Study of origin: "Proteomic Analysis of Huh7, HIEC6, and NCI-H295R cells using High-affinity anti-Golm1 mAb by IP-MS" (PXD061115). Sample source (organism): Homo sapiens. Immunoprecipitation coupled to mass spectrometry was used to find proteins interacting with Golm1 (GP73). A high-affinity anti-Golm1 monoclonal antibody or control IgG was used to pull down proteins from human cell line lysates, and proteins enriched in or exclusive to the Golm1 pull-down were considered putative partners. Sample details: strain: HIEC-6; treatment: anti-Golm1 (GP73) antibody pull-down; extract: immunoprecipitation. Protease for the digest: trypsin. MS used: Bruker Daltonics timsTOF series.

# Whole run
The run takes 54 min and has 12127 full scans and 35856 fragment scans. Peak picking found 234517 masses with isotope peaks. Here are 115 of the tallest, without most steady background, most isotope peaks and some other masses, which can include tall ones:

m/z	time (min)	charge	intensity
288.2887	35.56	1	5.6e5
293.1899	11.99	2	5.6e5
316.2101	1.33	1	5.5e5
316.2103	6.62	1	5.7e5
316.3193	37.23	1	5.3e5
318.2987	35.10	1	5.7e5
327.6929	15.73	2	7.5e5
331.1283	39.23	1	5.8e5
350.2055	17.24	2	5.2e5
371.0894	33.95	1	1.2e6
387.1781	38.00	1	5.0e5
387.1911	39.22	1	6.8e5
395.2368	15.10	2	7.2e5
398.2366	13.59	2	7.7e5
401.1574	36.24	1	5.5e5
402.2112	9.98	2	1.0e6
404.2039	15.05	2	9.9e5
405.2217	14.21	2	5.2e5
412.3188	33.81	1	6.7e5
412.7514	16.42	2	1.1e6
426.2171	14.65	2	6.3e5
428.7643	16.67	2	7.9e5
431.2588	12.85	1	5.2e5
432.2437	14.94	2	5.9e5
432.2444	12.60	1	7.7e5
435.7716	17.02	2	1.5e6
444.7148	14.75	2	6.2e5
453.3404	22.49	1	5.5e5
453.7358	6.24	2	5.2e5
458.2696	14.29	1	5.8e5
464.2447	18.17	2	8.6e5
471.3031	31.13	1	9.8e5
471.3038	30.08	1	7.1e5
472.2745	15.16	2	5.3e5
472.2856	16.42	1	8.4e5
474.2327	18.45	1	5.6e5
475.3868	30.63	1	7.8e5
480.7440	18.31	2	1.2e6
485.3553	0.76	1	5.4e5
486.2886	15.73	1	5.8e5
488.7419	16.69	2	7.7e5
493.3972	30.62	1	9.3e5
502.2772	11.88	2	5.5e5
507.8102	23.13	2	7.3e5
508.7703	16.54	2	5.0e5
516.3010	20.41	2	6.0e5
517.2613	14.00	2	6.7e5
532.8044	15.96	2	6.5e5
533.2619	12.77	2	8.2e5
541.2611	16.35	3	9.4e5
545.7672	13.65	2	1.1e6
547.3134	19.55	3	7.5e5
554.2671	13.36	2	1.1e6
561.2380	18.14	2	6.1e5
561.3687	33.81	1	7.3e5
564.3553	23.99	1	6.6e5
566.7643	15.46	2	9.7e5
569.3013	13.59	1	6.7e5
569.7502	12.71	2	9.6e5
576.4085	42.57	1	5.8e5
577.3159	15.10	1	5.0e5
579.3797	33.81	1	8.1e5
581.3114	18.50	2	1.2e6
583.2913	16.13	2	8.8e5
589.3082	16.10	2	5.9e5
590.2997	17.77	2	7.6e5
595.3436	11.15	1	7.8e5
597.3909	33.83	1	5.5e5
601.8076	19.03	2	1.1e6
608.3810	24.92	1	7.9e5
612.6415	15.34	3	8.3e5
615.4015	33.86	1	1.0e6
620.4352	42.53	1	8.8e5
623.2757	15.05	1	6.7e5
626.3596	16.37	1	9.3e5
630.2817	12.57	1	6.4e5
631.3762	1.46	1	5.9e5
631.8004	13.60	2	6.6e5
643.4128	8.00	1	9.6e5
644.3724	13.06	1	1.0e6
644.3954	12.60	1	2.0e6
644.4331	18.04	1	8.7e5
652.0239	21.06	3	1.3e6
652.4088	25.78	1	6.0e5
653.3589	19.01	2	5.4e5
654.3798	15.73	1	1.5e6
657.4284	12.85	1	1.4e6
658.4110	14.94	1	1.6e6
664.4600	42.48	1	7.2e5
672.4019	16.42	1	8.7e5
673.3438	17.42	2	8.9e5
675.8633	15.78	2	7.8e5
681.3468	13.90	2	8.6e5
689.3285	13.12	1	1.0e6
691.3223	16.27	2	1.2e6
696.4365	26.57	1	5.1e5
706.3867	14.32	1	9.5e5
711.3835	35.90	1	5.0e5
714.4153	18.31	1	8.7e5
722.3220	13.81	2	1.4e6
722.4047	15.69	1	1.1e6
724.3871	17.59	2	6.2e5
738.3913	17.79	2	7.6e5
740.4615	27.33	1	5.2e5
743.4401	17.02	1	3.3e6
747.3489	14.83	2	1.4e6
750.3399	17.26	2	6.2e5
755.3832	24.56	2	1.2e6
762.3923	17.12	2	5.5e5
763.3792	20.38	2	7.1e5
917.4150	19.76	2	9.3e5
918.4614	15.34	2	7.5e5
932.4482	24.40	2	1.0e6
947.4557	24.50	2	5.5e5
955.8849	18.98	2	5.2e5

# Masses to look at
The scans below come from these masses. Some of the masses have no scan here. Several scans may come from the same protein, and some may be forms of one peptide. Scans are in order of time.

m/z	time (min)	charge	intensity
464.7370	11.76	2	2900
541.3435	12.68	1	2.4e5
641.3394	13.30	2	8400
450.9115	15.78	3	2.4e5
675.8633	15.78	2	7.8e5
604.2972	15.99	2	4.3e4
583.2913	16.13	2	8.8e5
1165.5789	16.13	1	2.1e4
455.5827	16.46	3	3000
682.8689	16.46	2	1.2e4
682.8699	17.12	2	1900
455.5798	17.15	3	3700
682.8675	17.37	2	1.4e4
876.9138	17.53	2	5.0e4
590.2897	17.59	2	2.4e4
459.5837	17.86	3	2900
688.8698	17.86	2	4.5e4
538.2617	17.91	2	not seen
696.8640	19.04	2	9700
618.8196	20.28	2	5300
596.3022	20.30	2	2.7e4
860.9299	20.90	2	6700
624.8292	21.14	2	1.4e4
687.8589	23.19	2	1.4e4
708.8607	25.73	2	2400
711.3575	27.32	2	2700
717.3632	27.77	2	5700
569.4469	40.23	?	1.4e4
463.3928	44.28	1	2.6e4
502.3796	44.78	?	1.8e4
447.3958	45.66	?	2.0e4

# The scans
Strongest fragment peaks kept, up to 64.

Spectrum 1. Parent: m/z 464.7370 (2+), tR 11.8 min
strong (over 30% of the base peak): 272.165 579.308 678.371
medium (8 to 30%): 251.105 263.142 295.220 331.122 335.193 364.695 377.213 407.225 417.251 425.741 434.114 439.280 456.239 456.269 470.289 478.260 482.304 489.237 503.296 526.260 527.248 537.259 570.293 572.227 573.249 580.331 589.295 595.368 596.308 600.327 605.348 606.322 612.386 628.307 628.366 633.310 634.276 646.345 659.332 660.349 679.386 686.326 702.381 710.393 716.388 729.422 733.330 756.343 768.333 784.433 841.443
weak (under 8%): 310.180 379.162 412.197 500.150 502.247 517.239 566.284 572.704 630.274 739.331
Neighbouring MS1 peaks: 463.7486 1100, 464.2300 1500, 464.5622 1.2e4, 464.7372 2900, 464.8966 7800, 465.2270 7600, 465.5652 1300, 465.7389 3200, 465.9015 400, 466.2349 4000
Fragment assignments:
377.213: y3 +STR(+14.02)
478.260: y4 +T
579.308: y5 +T
678.371: y6 +V
841.443: y7 +Y
251.105: b2 +SY
Interpretation: SYVTTSTR(+14.02)
Conf.: high
Source protein: Vimentin (VIM, P08670)

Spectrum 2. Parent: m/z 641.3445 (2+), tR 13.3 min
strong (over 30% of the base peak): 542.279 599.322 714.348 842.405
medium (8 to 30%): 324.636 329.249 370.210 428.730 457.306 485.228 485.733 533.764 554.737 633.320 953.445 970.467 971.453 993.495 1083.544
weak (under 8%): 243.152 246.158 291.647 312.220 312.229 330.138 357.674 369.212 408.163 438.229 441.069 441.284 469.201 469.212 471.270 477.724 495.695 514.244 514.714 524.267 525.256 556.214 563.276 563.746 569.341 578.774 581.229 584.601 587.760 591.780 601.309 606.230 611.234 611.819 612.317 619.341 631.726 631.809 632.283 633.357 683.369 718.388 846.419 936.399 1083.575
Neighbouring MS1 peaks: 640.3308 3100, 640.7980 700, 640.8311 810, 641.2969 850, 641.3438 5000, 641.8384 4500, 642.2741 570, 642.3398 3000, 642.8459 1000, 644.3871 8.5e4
Fragment assignments:
246.158: y2 +AR
599.322: y5 +PQQ
714.348: y6 +D
357.674: y6^2
842.405: y7 +Q
970.467: y8 +Q
485.733: y8^2
1083.544: y9 +L
542.279: y9^2
312.229: b3 +VVL
683.369: b6 +QQD
291.647: y5-17^2
953.445: y8-17
533.764: y9-17^2
469.201: internal QQDP
485.228: internal LQQD
Interpretation: VVLQQDPQQAR
Conf.: very high
Source protein: Periplakin (PPL, O60437)

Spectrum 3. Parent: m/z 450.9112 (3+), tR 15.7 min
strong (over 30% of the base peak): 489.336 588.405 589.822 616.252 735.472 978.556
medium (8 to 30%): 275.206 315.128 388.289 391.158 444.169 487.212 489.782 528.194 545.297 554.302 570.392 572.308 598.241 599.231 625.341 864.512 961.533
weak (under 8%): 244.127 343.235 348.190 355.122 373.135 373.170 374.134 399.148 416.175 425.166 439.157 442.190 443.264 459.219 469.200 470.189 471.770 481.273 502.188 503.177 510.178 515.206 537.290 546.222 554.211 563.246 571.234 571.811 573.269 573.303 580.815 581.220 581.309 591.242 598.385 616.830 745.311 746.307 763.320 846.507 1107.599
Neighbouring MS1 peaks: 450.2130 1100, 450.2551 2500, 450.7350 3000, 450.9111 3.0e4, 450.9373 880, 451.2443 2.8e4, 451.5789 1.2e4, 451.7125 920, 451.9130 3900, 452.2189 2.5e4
Fragment assignments:
275.206: y2 +KK
388.289: y3 +L
489.336: y4 +T
588.405: y5 +V
735.472: y6 +F
864.512: y7 +E
978.556: y8 +N
489.782: y8^2
1107.599: y9 +E
554.302: y9^2
589.822: y10^2 +A
625.341: y11^2 +A
244.127: b3 +TAA
373.170: b4 +E
487.212: b5 +N
616.252: b6 +E
763.320: b7 +F
570.392: y5-18
846.507: y7-18
961.533: y8-17
481.273: y8-17^2
545.297: y9-18^2
580.815: y10-18^2
581.309: y10-17^2
616.830: y11-17^2
469.200: b5-18
470.189: b5-17
598.241: b6-18
599.231: b6-17
745.311: b7-18
459.219: a5
315.128: internal AEN
348.190: internal FVT
355.122: internal ENE-18
373.135: internal ENE
391.158: internal NEF
444.169: internal AENE
Interpretation: TAAENEFVTLKK
Conf.: very high
Source protein: Keratin, type II cytoskeletal 6C (KRT6C, P48668) (or a close relative), a common contaminant

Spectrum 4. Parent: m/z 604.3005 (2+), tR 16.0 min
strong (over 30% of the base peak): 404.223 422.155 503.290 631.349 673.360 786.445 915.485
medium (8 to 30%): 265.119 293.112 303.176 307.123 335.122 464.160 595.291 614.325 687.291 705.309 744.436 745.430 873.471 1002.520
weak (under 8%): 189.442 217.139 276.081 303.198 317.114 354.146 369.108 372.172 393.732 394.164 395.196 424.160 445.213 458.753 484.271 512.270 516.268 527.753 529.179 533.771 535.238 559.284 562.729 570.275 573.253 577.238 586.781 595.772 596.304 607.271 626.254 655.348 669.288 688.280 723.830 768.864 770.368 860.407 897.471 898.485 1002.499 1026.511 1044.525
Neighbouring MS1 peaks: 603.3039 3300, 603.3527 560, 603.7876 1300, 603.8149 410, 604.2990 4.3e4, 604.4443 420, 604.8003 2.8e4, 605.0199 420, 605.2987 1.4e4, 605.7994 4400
Fragment assignments: no ion series assigned
Interpretation: none found

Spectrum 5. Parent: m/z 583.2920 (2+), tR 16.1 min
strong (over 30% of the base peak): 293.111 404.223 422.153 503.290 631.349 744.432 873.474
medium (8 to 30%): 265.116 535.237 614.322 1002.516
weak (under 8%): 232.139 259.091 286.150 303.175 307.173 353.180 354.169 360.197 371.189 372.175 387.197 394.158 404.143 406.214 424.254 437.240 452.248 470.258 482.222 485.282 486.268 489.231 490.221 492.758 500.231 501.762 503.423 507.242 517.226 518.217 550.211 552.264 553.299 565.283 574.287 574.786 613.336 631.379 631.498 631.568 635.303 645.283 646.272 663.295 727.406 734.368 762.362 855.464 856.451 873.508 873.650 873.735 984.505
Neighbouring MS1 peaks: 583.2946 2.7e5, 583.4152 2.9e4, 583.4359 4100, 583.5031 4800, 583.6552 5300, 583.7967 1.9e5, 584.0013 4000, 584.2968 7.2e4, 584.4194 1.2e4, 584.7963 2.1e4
Fragment assignments:
232.139: y2 +GR
303.175: y3 +A
404.223: y4 +T
503.290: y5 +V
631.349: y6 +Q
744.432: y7 +L
873.474: y8 +E
437.240: y8^2
1002.516: y9 +E
501.762: y9^2
293.111: b2 +YE
422.153: b3 +E
535.237: b4 +L
663.295: b5 +Q
762.362: b6 +V
286.150: y3-17
387.197: y4-17
485.282: y5-18
486.268: y5-17
613.336: y6-18
614.322: y6-17
307.173: y6-18^2
727.406: y7-17
855.464: y8-18
856.451: y8-17
984.505: y9-18
492.758: y9-18^2
404.143: b3-18
517.226: b4-18
645.283: b5-18
646.272: b5-17
265.116: a2
394.158: a3
507.242: a4
635.303: a5
734.368: a6
574.287: precursor-18^2
259.091: internal EE
353.180: internal ELQ-18
371.189: internal ELQ
372.175: internal EEL
470.258: internal ELQV
500.231: internal EELQ
574.786: precursor-18^2 M+1
Interpretation: YEELQVTAGR
Conf.: very high
Source protein: Keratin, type II cytoskeletal 6C (KRT6C, P48668) (or a close relative), a common contaminant

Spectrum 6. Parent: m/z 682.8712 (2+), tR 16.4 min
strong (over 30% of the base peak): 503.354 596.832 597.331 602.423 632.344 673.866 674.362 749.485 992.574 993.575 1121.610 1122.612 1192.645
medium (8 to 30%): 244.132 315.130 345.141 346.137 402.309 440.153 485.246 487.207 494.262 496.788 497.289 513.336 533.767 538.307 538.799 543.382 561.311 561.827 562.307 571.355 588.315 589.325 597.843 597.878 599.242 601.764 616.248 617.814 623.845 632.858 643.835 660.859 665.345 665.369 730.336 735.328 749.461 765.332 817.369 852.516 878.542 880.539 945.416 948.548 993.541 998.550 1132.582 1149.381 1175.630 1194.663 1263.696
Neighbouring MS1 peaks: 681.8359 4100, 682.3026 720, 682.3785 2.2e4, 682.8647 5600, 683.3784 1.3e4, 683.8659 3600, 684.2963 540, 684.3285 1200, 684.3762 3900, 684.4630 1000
Relative to scan 3, the neutral mass is about 14.02 Da heavier. The peaks in common include scan 3's b3, b5 and b6. Moved by the same mass: scan 3's y3 to 402.309, y4 to 503.354, y5 to 602.423, y6 to 749.485, y7 to 878.542.
Fragment assignments:
402.309: y3 +LK(+14.02)K
503.354: y4 +T
602.423: y5 +V
749.485: y6 +F
878.542: y7 +E
992.574: y8 +N
496.788: y8^2
1121.610: y9 +E
561.311: y9^2
1192.645: y10 +A
596.832: y10^2
1263.696: y11 +A
632.344: y11^2
244.132: b3 +TAA
487.207: b5 +EN
616.248: b6 +E
1175.630: y10-17
588.315: y10-17^2
623.845: y11-17^2
599.242: b6-17
945.416: b9-18
673.866: precursor-18^2
674.362: precursor-17^2
315.130: internal AEN
497.289: y8^2 M+1
597.331: y10^2 M+1
993.575: y8 M+1
1122.612: y9 M+1
Interpretation: TAAENEFVTLK(+14.02)K
Conf.: moderate
Other candidates: TAAENEFVTLKK(+14.02) - very low
Source protein: Keratin, type II cytoskeletal 6C (KRT6C, P48668) (or a close relative), a common contaminant

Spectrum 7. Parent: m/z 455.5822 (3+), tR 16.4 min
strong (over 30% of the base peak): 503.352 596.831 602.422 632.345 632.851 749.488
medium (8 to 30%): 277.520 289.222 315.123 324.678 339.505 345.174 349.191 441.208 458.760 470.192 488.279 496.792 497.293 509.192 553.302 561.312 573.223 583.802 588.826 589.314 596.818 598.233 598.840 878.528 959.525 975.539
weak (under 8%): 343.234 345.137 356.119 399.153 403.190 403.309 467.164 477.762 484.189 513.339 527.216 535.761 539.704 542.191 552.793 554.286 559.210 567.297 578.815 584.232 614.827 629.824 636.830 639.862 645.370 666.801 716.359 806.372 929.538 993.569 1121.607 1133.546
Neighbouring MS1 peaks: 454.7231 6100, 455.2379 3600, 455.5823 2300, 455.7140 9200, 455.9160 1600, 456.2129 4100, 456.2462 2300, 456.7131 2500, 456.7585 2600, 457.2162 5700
Relative to scan 3, this peptide measures about 14.01 Da heavier. Moved by the same mass: that scan's y2 to 289.222, y4 to 503.352, y5 to 602.422, y6 to 749.488, y7 to 878.528.
Fragment assignments:
289.222: y2 +K(+14.02)K
503.352: y4 +TL
602.422: y5 +V
749.488: y6 +F
878.528: y7 +E
496.792: y8^2 +N
1121.607: y9 +E
561.312: y9^2
596.831: y10^2 +A
632.345: y11^2 +A
975.539: y8-17
488.279: y8-17^2
552.793: y9-17^2
470.192: b5-17
598.233: b6-18
Interpretation: TAAENEFVTLK(+14.02)K
Conf.: moderate
Other candidates: TAAENEFVTLKK(+14.02) - very low
Source protein: Keratin, type II cytoskeletal 6C (KRT6C, P48668) (or a close relative), a common contaminant

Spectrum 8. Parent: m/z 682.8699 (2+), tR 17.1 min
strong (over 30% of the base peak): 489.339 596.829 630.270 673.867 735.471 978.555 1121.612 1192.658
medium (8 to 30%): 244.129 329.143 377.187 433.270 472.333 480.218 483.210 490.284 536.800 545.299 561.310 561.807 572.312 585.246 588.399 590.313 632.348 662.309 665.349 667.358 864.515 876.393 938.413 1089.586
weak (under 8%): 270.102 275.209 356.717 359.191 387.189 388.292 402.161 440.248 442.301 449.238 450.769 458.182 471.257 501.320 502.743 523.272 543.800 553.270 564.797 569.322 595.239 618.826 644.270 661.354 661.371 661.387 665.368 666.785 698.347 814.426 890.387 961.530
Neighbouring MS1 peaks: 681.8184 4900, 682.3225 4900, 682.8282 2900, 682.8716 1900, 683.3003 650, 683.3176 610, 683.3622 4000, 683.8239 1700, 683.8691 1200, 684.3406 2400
Against scan 3, this peptide measures about 14.01 Da heavier. The peaks in common include scan 3's b3, y2, y3, y4, y5, y6, y7 and y8. Moved by the same mass, divided by the ion's charge: scan 3's b4 to 387.189, b6 to 630.270, y9 to 1121.612, y9^2 to 561.310, y10^2 to 596.829.
Fragment assignments:
275.209: y2 +KK
388.292: y3 +L
489.339: y4 +T
588.399: y5 +V
735.471: y6 +F
864.515: y7 +E
978.555: y8 +N
1121.612: y9 +E(+14.02)
561.310: y9^2
1192.658: y10 +A
596.829: y10^2
632.348: y11^2 +A
244.129: b3 +TAA
387.189: b4 +E(+14.02)
630.270: b6 +NE
876.393: b8 +FV
961.530: y8-17
359.191: a4
673.867: precursor-18^2
329.143: internal AE(+14.02)N
442.301: internal VTLK
561.807: y9^2 M+1
Interpretation: TAAE(+14.02)NEFVTLKK
Conf.: high
Source protein: Keratin, type II cytoskeletal 6C (KRT6C, P48668) (or a close relative), a common contaminant

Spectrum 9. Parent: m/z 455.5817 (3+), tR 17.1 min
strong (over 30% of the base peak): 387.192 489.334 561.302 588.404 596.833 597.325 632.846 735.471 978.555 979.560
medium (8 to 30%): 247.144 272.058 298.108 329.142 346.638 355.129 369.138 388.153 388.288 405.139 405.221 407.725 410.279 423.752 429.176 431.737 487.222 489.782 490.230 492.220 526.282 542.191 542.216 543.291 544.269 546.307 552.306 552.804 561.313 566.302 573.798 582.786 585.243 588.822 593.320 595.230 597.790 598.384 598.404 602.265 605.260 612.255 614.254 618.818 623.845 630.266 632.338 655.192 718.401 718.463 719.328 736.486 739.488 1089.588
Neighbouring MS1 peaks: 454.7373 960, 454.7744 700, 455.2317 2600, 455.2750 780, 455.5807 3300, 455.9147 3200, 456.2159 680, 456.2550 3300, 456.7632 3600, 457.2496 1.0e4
Same neutral mass as scan 8, at another charge and at about the same time. Shared peaks include scan 8's y3, y4, y5, y6, y8, y9^2, y10^2 and y11^2.
Fragment assignments:
388.288: y3 +LKK
489.334: y4 +T
588.404: y5 +V
735.471: y6 +F
978.555: y8 +NE
489.782: y8^2
561.313: y9^2 +E(+14.02)
596.833: y10^2 +A
632.338: y11^2 +A
387.192: b4
630.266: b6 +NE
423.752: y7-18^2
552.306: y9-18^2
552.804: y9-17^2
623.845: y11-17^2
612.255: b6-18
329.142: internal AE(+14.02)N
490.230: internal NEFV
979.560: y8 M+1
Interpretation: TAAE(+14.02)NEFVTLKK
Conf.: high
Source protein: Keratin, type II cytoskeletal 6C (KRT6C, P48668) (or a close relative), a common contaminant

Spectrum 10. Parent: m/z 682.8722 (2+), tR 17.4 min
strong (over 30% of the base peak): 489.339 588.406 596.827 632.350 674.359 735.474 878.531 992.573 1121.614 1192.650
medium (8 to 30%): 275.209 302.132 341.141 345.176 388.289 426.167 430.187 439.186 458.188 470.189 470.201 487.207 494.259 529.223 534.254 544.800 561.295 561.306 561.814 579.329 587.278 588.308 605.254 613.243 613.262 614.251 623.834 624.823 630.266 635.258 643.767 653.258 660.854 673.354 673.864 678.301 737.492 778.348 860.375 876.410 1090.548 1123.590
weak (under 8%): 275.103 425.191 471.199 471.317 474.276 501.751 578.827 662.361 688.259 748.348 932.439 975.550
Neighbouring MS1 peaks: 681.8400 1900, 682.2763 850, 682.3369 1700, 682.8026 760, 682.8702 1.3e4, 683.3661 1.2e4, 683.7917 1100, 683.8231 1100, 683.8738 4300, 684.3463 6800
Same precursor as scan 8 and at about the same time. A modification may sit on another residue here, which would move the fragments between the two sites. Shared peaks include scan 8's y4, y5, y6, y9, y9^2, y10, y10^2 and y11^2.
Fragment assignments:
275.209: y2 +KK
388.289: y3 +L
489.339: y4 +T
588.406: y5 +V
735.474: y6 +F
878.531: y7 +E(+14.02)
992.573: y8 +N
1121.614: y9 +E
561.306: y9^2
1192.650: y10 +A
596.827: y10^2
632.350: y11^2 +A
487.207: b5
630.266: b6 +E(+14.02)
876.410: b8 +FV
1090.548: b10 +TL
975.550: y8-17
588.308: y10-17^2
623.834: y11-17^2
470.189: b5-17
613.243: b6-17
673.864: precursor-18^2
674.359: precursor-17^2
458.188: internal AENE(+14.02)
Interpretation: TAAENE(+14.02)FVTLKK
Conf.: high
Source protein: Keratin, type II cytoskeletal 6C (KRT6C, P48668) (or a close relative), a common contaminant

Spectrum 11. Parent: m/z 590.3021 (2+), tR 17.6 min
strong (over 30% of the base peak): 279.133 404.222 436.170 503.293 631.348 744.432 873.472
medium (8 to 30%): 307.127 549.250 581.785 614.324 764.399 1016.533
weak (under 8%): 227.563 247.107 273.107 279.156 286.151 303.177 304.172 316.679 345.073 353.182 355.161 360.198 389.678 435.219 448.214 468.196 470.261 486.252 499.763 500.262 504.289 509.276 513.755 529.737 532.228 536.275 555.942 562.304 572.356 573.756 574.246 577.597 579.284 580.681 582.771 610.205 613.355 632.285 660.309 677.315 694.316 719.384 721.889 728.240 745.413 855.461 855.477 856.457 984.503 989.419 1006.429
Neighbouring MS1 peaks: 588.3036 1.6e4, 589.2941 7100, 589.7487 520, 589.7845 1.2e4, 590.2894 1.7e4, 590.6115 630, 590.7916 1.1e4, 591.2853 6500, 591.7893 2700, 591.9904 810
Against scan 5, this peptide measures about 14.02 Da heavier. The peaks in common include scan 5's y3, y4, y5, y6, y7 and y8. Moved by the same mass: scan 5's b2 to 307.127, b3 to 436.170, b4 to 549.250, b5 to 677.315, y9 to 1016.533.
Fragment assignments:
303.177: y3 +AGR
404.222: y4 +T
503.293: y5 +V
631.348: y6 +Q
744.432: y7 +L
873.472: y8 +E
1016.533: y9 +E(+14.02)
307.127: b2 +YE(+14.02)
436.170: b3 +E
549.250: b4 +L
677.315: b5 +Q
286.151: y3-17
614.324: y6-17
855.461: y8-18
856.457: y8-17
499.763: y9-18^2
500.262: y9-17^2
279.133: a2
581.785: precursor-17^2
273.107: internal E(+14.02)E
470.261: internal ELQV
Interpretation: YE(+14.02)ELQVTAGR
Conf.: high
Source protein: Keratin, type II cytoskeletal 6C (KRT6C, P48668) (or a close relative), a common contaminant

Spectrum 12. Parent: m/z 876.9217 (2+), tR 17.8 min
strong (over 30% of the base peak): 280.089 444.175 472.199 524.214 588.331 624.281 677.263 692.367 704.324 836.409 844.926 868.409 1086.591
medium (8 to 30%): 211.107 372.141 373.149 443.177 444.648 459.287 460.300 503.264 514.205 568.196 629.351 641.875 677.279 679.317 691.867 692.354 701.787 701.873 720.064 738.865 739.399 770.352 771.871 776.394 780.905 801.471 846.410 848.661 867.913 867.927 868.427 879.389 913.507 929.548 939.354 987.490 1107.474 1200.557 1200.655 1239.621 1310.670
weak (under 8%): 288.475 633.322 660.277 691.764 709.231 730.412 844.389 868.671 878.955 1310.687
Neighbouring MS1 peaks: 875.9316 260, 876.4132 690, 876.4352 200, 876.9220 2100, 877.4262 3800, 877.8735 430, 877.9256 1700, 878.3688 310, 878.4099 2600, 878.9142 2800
Fragment assignments:
459.287: y4
588.331: y5 +E
929.548: y8 +NKV
1239.621: y10 +YM(+15.99)
1310.670: y11 +A
372.141: b3 +(+42.01)-DVD
443.177: b4 +A
514.205: b5 +A
677.279: b6 +Y
704.324: b12^2
844.926: precursor-64^2
867.927: precursor-18^2
868.409: precursor-17^2
868.427: precursor-18^2 M+1
Interpretation: (+42.01)-DVDAAYM(+15.99)NKVELQAK
Conf.: moderate
Source protein: Keratin, type II cytoskeletal 6C (KRT6C, P48668) (or a close relative), a common contaminant, if the peptide is right

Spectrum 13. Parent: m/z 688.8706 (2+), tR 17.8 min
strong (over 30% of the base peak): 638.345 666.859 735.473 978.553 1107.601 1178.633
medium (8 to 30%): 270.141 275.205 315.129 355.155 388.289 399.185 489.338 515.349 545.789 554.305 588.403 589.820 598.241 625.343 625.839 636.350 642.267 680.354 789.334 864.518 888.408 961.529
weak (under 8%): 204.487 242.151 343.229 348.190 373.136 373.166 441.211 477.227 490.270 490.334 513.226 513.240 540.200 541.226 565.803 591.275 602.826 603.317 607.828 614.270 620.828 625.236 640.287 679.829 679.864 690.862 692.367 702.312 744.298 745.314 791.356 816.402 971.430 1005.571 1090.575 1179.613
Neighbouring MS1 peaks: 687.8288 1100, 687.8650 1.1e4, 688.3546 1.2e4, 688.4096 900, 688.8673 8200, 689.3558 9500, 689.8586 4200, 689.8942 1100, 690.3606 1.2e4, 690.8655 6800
Compared with scan 3, this peptide measures about 26.01 Da heavier. Shared peaks include that scan's y5, y6, y7, y8, y9, y9^2, y10^2 and y11^2. Moved by the same mass: that scan's b3 to 270.141, b4 to 399.185, b5 to 513.226, b6 to 642.267, b7 to 789.334.
Fragment assignments:
275.205: y2 +KK
388.289: y3 +L
489.338: y4 +T
588.403: y5 +V
735.473: y6 +F
864.518: y7 +E
978.553: y8 +N
1107.601: y9 +E
554.305: y9^2
1178.633: y10 +A
589.820: y10^2
625.343: y11^2 +A
270.141: b3 +(+26.02)-TAA
399.185: b4 +E
513.226: b5 +N
642.267: b6 +E
789.334: b7 +F
888.408: b8 +V
961.529: y8-17
1090.575: y9-17
545.789: y9-17^2
625.236: b6-17
971.430: b9-18
242.151: a3
614.270: a6
679.864: precursor-18^2
680.354: precursor-17^2
315.129: internal AEN
343.229: internal TLK
348.190: internal FVT
373.136: internal ENE
477.227: internal EFVT
Interpretation: (+26.02)-TAAENEFVTLKK
Conf.: high
Source protein: Keratin, type II cytoskeletal 6C (KRT6C, P48668) (or a close relative), a common contaminant

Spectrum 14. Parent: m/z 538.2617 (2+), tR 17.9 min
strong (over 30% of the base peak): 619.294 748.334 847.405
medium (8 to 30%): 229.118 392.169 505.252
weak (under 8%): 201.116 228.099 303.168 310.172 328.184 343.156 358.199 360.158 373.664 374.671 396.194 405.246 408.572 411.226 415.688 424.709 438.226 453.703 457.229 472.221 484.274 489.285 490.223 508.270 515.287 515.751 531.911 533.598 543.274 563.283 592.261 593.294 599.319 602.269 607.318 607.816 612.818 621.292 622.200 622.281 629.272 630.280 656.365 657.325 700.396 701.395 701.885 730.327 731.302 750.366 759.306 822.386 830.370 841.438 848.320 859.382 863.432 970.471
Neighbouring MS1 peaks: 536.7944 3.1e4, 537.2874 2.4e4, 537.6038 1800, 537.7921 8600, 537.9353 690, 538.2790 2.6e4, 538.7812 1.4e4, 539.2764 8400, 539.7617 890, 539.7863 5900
Fragment assignments:
392.169: y3 +C(+57.02)GR
505.252: y4 +I
619.294: y5 +N
748.334: y6 +E
374.671: y6^2
847.405: y7 +V
229.118: b2 +DI
328.184: b3 +V
457.229: b4 +E
602.269: y5-17
730.327: y6-18
731.302: y6-17
830.370: y7-17
415.688: y7-17^2
310.172: b3-18
343.156: internal VEN
Interpretation: DIVENIC(+57.02)GR
Conf.: very high
Source protein: Lamina-associated polypeptide 2, isoform alpha (TMPO, P42166)

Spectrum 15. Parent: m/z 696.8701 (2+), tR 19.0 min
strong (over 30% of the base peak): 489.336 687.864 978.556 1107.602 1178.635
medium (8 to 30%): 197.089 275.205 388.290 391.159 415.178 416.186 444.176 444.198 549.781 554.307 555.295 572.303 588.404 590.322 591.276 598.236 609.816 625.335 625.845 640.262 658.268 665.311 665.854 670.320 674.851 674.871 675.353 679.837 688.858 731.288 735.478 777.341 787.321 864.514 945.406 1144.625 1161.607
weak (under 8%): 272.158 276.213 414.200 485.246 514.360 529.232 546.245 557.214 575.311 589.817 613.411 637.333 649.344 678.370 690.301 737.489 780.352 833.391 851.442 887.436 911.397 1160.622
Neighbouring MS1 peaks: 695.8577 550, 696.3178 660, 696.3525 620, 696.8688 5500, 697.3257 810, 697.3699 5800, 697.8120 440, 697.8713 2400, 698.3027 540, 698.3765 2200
Relative to scan 3, the neutral mass is about 42.01 Da heavier. The peaks in common include that scan's y5, y6, y7, y8, y9, y9^2, y10^2 and y11^2. Moved by the same mass: scan 3's b4 to 415.178, b5 to 529.232, b6 to 658.268.
Fragment assignments:
275.205: y2 +KK
388.290: y3 +L
489.336: y4 +T
588.404: y5 +V
735.478: y6 +F
864.514: y7 +E
978.556: y8 +N
1107.602: y9 +E
554.307: y9^2
1178.635: y10 +A
589.817: y10^2
625.335: y11^2 +A
415.178: b4
529.232: b5 +N
658.268: b6 +E
1160.622: y10-18
1161.607: y10-17
197.089: b2-18
640.262: b6-18
787.321: b7-18
687.864: precursor-18^2
391.159: internal NEF
Interpretation: (+42.01)-TAAENEFVTLKK
Conf.: high
Source protein: Keratin, type II cytoskeletal 6C (KRT6C, P48668) (or a close relative), a common contaminant

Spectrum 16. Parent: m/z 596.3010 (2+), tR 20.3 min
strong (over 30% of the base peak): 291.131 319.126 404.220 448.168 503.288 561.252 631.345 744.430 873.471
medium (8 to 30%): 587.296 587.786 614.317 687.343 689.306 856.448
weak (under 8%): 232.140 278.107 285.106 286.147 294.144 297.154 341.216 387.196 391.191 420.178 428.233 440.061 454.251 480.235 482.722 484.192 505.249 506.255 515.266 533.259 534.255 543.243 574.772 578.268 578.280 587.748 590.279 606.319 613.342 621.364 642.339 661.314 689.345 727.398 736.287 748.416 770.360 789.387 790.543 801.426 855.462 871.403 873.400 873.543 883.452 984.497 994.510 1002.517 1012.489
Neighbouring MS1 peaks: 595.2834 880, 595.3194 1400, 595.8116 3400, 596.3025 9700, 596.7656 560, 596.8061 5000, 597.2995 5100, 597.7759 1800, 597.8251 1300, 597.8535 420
Relative to scan 5, the neutral mass is about 26.02 Da heavier. Recurring here: that scan's y2, y4, y5, y6, y7, y8 and y9. Shifted by that mass: that scan's b2 to 319.126, b3 to 448.168, b4 to 561.252, b5 to 689.306.
Fragment assignments:
232.140: y2 +GR
404.220: y4 +TA
503.288: y5 +V
631.345: y6 +Q
744.430: y7 +L
873.471: y8 +E
1002.517: y9 +E
319.126: b2 +(+26.02)-YE
448.168: b3 +E
561.252: b4 +L
689.306: b5 +Q
286.147: y3-17
387.196: y4-17
613.342: y6-18
614.317: y6-17
727.398: y7-17
855.462: y8-18
856.448: y8-17
428.233: y8-18^2
984.497: y9-18
543.243: b4-18
770.360: b6-18
871.403: b7-18
291.131: a2
420.178: a3
533.259: a4
661.314: a5
587.296: precursor-18^2
587.786: precursor-17^2
341.216: internal LQV
Interpretation: (+26.02)-YEELQVTAGR
Conf.: high
Source protein: Keratin, type II cytoskeletal 6C (KRT6C, P48668) (or a close relative), a common contaminant

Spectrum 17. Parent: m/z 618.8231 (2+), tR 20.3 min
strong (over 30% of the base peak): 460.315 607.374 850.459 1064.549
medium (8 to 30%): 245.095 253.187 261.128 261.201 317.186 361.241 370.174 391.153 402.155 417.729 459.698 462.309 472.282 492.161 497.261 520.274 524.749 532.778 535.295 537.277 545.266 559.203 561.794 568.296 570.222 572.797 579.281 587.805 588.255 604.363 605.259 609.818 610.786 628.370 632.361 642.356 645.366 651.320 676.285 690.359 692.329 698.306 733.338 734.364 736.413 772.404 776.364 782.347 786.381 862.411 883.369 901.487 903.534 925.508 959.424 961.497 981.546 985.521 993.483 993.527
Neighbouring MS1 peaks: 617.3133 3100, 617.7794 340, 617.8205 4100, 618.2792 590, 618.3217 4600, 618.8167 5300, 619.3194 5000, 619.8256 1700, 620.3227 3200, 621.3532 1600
Against scan 9, this peptide measures about 128.09 Da lighter. Shifted by that mass, divided by the ion's charge: scan 9's y4 to 361.241 (y3 here), y5 to 460.315 (y4 here), y6 to 607.374 (y5 here), y8 to 850.459 (y7 here), y9^2 to 497.261 (y8^2 here).
Fragment assignments:
361.241: y3 +TLK
460.315: y4 +V
607.374: y5 +F
736.413: y6 +E
850.459: y7 +N
993.527: y8 +E(+14.02)
497.261: y8^2
1064.549: y9 +A
532.778: y9^2
568.296: y10^2 +A
959.424: b9-18
609.818: precursor-18^2
Interpretation: TAAE(+14.02)NEFVTLK
Conf.: high
Source protein: Keratin, type II cytoskeletal 6C (KRT6C, P48668) (or a close relative), a common contaminant

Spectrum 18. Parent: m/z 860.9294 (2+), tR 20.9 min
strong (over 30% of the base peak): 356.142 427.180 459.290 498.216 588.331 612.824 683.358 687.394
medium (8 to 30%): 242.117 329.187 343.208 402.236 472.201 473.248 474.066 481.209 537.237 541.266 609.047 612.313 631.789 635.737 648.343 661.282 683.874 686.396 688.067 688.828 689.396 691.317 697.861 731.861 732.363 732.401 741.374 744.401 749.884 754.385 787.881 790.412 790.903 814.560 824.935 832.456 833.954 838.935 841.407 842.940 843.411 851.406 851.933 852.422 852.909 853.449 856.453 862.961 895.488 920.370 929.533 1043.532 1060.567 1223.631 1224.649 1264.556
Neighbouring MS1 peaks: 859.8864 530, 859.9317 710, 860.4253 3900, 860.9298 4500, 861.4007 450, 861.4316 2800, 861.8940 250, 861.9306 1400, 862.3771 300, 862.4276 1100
Fragment assignments:
459.290: y4
588.331: y5 +E
687.394: y6 +V
929.533: y8 +NK
1060.567: y9 +M
1223.631: y10 +Y
612.313: y10^2
683.358: y12^2 +AA
790.412: y14^2 +VD
356.142: b3 +(+26.02)-DVD
427.180: b4 +A
498.216: b5 +A
661.282: b6 +Y
631.789: b11^2
787.881: b14^2 +LQA
329.187: y3-17
1043.532: y9-17
731.861: y13-18^2
732.363: y13-17^2
851.933: precursor-18^2
852.422: precursor-17^2
473.248: internal MNKV
Interpretation: (+26.02)-DVDAAYMNKVELQAK
Conf.: high
Source protein: Keratin, type II cytoskeletal 6C (KRT6C, P48668) (or a close relative), a common contaminant

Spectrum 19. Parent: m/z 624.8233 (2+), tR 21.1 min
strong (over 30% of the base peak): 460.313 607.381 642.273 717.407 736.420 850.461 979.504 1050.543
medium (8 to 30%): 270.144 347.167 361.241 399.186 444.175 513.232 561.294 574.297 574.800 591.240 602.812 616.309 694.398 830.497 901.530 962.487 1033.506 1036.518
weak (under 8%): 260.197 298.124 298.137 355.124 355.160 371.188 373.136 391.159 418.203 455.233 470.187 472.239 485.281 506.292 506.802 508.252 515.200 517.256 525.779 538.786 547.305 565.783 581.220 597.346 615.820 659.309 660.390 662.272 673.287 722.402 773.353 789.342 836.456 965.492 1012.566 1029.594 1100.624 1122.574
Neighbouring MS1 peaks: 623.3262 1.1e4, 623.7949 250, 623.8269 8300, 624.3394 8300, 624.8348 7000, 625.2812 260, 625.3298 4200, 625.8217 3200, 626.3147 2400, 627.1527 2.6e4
Relative to scan 13, this peptide measures about 128.09 Da lighter. The peaks in common include that scan's b3, b4, b5, b6 and b7. Moved by the same mass: that scan's y3 to 260.197 (y2 here), y4 to 361.241 (y3 here), y5 to 460.313 (y4 here), y6 to 607.381 (y5 here), y7 to 736.420 (y6 here).
Fragment assignments:
260.197: y2 +LK
361.241: y3 +T
460.313: y4 +V
607.381: y5 +F
736.420: y6 +E
850.461: y7 +N
979.504: y8 +E
1050.543: y9 +A
525.779: y9^2
561.294: y10^2 +A
270.144: b3 +(+26.02)-TAA
399.186: b4 +E
513.232: b5 +N
642.273: b6 +E
789.342: b7 +F
962.487: y8-17
1033.506: y9-17
517.256: y9-17^2
371.188: a4
615.820: precursor-18^2
616.309: precursor-17^2
355.124: internal ENE-18
373.136: internal ENE
391.159: internal NEF
Interpretation: (+26.02)-TAAENEFVTLK
Conf.: high
Source protein: Keratin, type II cytoskeletal 6C (KRT6C, P48668) (or a close relative), a common contaminant

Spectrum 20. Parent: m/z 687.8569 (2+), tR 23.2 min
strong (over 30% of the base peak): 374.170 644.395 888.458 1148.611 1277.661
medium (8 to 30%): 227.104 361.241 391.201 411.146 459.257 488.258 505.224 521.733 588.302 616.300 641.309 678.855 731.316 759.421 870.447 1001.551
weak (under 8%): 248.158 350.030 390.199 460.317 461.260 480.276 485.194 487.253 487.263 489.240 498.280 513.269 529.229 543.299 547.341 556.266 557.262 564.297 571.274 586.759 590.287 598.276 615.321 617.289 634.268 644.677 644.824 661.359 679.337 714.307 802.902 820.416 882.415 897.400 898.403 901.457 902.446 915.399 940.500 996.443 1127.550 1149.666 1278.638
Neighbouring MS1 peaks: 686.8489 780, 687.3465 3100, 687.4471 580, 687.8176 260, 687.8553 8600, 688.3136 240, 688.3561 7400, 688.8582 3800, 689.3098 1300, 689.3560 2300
Fragment assignments:
248.158: y2 +TK
361.241: y3 +L
460.317: y4 +V
547.341: y5 +S
644.395: y6 +P
759.421: y7 +D
888.458: y8 +E
1001.551: y9 +L
1148.611: y10 +F
1277.661: y11 +E
227.104: b2 +PE
374.170: b3 +F
487.253: b4 +L
616.300: b5 +E
731.316: b6 +D
915.399: b8 +PS
1127.550: b10 +VL
870.447: y8-18
598.276: b5-18
897.400: b8-18
996.443: b9-18
459.257: a4
588.302: a5
678.855: precursor-18^2
679.337: precursor-17^2
390.199: internal EFL
505.224: internal FLED
Interpretation: PEFLEDPSVLTK
Conf.: very high
Source protein: Lamina-associated polypeptide 2, isoform alpha (TMPO, P42166)

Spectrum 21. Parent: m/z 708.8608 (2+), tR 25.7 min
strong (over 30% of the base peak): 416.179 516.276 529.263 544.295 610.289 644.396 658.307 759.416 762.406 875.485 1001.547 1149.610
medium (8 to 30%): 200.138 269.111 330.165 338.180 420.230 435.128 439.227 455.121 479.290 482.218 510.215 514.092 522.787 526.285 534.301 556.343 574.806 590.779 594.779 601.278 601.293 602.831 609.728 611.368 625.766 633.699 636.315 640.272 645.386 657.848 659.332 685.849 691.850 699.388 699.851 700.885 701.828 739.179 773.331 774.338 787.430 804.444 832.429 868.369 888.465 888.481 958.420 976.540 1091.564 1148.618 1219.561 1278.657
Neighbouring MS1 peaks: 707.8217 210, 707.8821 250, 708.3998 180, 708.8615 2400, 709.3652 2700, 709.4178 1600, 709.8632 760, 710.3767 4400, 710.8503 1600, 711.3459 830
Compared with scan 20, this peptide measures about 42.01 Da heavier. The peaks in common include that scan's y6, y7, y8, y9 and y10. Shifted by that mass: scan 20's b2 to 269.111, b3 to 416.179, b4 to 529.263, b5 to 658.307, b6 to 773.331.
Fragment assignments:
644.396: y6
759.416: y7 +D
888.465: y8 +E
1001.547: y9 +L
1148.618: y10 +F
574.806: y10^2
269.111: b2 +(+42.01)-PE
416.179: b3 +F
529.263: b4 +L
658.307: b5 +E
773.331: b6 +D
699.851: precursor-18^2
Interpretation: (+42.01)-PEFLEDPSVLTK
Conf.: high
Source protein: Lamina-associated polypeptide 2, isoform alpha (TMPO, P42166)

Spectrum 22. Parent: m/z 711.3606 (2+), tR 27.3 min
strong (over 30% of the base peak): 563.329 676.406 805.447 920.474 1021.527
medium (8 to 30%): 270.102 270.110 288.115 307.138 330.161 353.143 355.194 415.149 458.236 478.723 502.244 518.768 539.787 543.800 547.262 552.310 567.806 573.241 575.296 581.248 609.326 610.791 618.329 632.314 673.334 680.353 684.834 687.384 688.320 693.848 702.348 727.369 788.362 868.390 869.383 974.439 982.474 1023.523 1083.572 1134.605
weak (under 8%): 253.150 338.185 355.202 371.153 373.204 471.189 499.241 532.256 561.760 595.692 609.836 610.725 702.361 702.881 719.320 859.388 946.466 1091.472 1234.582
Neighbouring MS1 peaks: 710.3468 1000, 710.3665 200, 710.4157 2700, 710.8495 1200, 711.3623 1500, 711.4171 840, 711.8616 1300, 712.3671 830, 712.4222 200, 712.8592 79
Fragment assignments:
563.329: y4
676.406: y5 +I
805.447: y6 +E
920.474: y7 +D
1021.527: y8 +T
1134.605: y9 +L
567.806: y9^2
618.329: y10^2 +T
288.115: b3 +ADT
502.244: b5 +LT
859.388: b8 +DEI
609.326: y10-18^2
270.102: b3-18
702.361: precursor-18^2
330.161: internal DTL
Interpretation: ADTLTDEINFLR(+14.02)
Conf.: high
Source protein: Keratin, type II cytoskeletal 6C (KRT6C, P48668) (or a close relative), a common contaminant

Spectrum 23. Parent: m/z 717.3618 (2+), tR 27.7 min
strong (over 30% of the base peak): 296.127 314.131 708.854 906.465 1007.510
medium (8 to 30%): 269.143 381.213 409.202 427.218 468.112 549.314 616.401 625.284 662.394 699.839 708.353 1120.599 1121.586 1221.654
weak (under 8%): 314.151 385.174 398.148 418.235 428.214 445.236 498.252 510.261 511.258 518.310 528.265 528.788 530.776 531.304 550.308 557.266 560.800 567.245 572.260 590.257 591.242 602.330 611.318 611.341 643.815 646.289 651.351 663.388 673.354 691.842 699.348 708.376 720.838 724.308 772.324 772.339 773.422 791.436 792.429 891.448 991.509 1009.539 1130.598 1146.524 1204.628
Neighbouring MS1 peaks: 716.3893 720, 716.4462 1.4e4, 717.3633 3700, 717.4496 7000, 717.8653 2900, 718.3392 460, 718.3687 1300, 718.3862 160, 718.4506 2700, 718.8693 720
Fragment assignments:
549.314: y4
662.394: y5 +I
791.436: y6 +E
906.465: y7 +D
1007.510: y8 +T
1120.599: y9 +L
560.800: y9^2
1221.654: y10 +T
611.318: y10^2
314.131: b3 +(+26.02)-ADT
427.218: b4 +L
528.265: b5 +T
772.339: b7 +DE
1146.524: b10 +INF
531.304: y4-18
773.422: y6-18
1204.628: y10-17
602.330: y10-18^2
296.127: b3-18
409.202: b4-18
510.261: b5-18
625.284: b6-18
708.353: precursor-18^2
708.854: precursor-17^2
Interpretation: (+26.02)-ADTLTDEINFLR
Conf.: high
Source protein: Keratin, type II cytoskeletal 6C (KRT6C, P48668) (or a close relative), a common contaminant

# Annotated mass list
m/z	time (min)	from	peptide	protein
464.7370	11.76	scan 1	SYVTTSTR(+14.02)	VIM
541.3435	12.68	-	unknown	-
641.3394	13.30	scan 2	VVLQQDPQQAR	PPL
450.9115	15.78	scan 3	TAAENEFVTLKK	KRT6C (or a close relative), a contaminant
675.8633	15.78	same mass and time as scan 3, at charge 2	TAAENEFVTLKK	KRT6C (or a close relative), a contaminant
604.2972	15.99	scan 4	unknown	-
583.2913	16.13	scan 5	YEELQVTAGR	KRT6C (or a close relative), a contaminant
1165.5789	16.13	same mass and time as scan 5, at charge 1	YEELQVTAGR	KRT6C (or a close relative), a contaminant
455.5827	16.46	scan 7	TAAENEFVTLK(+14.02)K (site uncertain)	KRT6C (or a close relative), a contaminant
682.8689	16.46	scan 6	TAAENEFVTLK(+14.02)K (site uncertain)	KRT6C (or a close relative), a contaminant
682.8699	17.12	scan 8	TAAE(+14.02)NEFVTLKK	KRT6C (or a close relative), a contaminant
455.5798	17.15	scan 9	TAAE(+14.02)NEFVTLKK	KRT6C (or a close relative), a contaminant
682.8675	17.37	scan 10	TAAENE(+14.02)FVTLKK	KRT6C (or a close relative), a contaminant
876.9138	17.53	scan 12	(+42.01)-DVDAAYM(+15.99)NKVELQAK (uncertain)	KRT6C (or a close relative), a contaminant, if the peptide is right
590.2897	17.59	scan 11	YE(+14.02)ELQVTAGR	KRT6C (or a close relative), a contaminant
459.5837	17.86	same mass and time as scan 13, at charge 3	(+26.02)-TAAENEFVTLKK	KRT6C (or a close relative), a contaminant
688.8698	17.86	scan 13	(+26.02)-TAAENEFVTLKK	KRT6C (or a close relative), a contaminant
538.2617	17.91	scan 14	DIVENIC(+57.02)GR	TMPO
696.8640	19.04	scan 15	(+42.01)-TAAENEFVTLKK	KRT6C (or a close relative), a contaminant
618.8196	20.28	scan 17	TAAE(+14.02)NEFVTLK	KRT6C (or a close relative), a contaminant
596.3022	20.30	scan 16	(+26.02)-YEELQVTAGR	KRT6C (or a close relative), a contaminant
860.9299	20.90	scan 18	(+26.02)-DVDAAYMNKVELQAK	KRT6C (or a close relative), a contaminant
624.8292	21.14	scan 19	(+26.02)-TAAENEFVTLK	KRT6C (or a close relative), a contaminant
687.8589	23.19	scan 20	PEFLEDPSVLTK	TMPO
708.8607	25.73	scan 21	(+42.01)-PEFLEDPSVLTK	TMPO
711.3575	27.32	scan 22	ADTLTDEINFLR(+14.02)	KRT6C (or a close relative), a contaminant
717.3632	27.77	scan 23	(+26.02)-ADTLTDEINFLR	KRT6C (or a close relative), a contaminant
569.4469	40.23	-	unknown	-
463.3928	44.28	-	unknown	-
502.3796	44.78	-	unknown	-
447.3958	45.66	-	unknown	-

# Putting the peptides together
- Scans 3, 5, 6, 7, 8, 9, 10, 11, 13, 15, 16, 17, 18, 19, 22 and 23: 5 peptides of Keratin, type II cytoskeletal 6C (KRT6C, P48668), a common contaminant. These scans cover residues 261-299 and 360-369 of its 564 residues. Each could also come from a close relative. Scan 12 may belong here too.
- Scans 14, 20 and 21: 2 peptides of Lamina-associated polypeptide 2, isoform alpha (TMPO, P42166). These scans cover residues 2-13 and 324-332 of its 694 residues.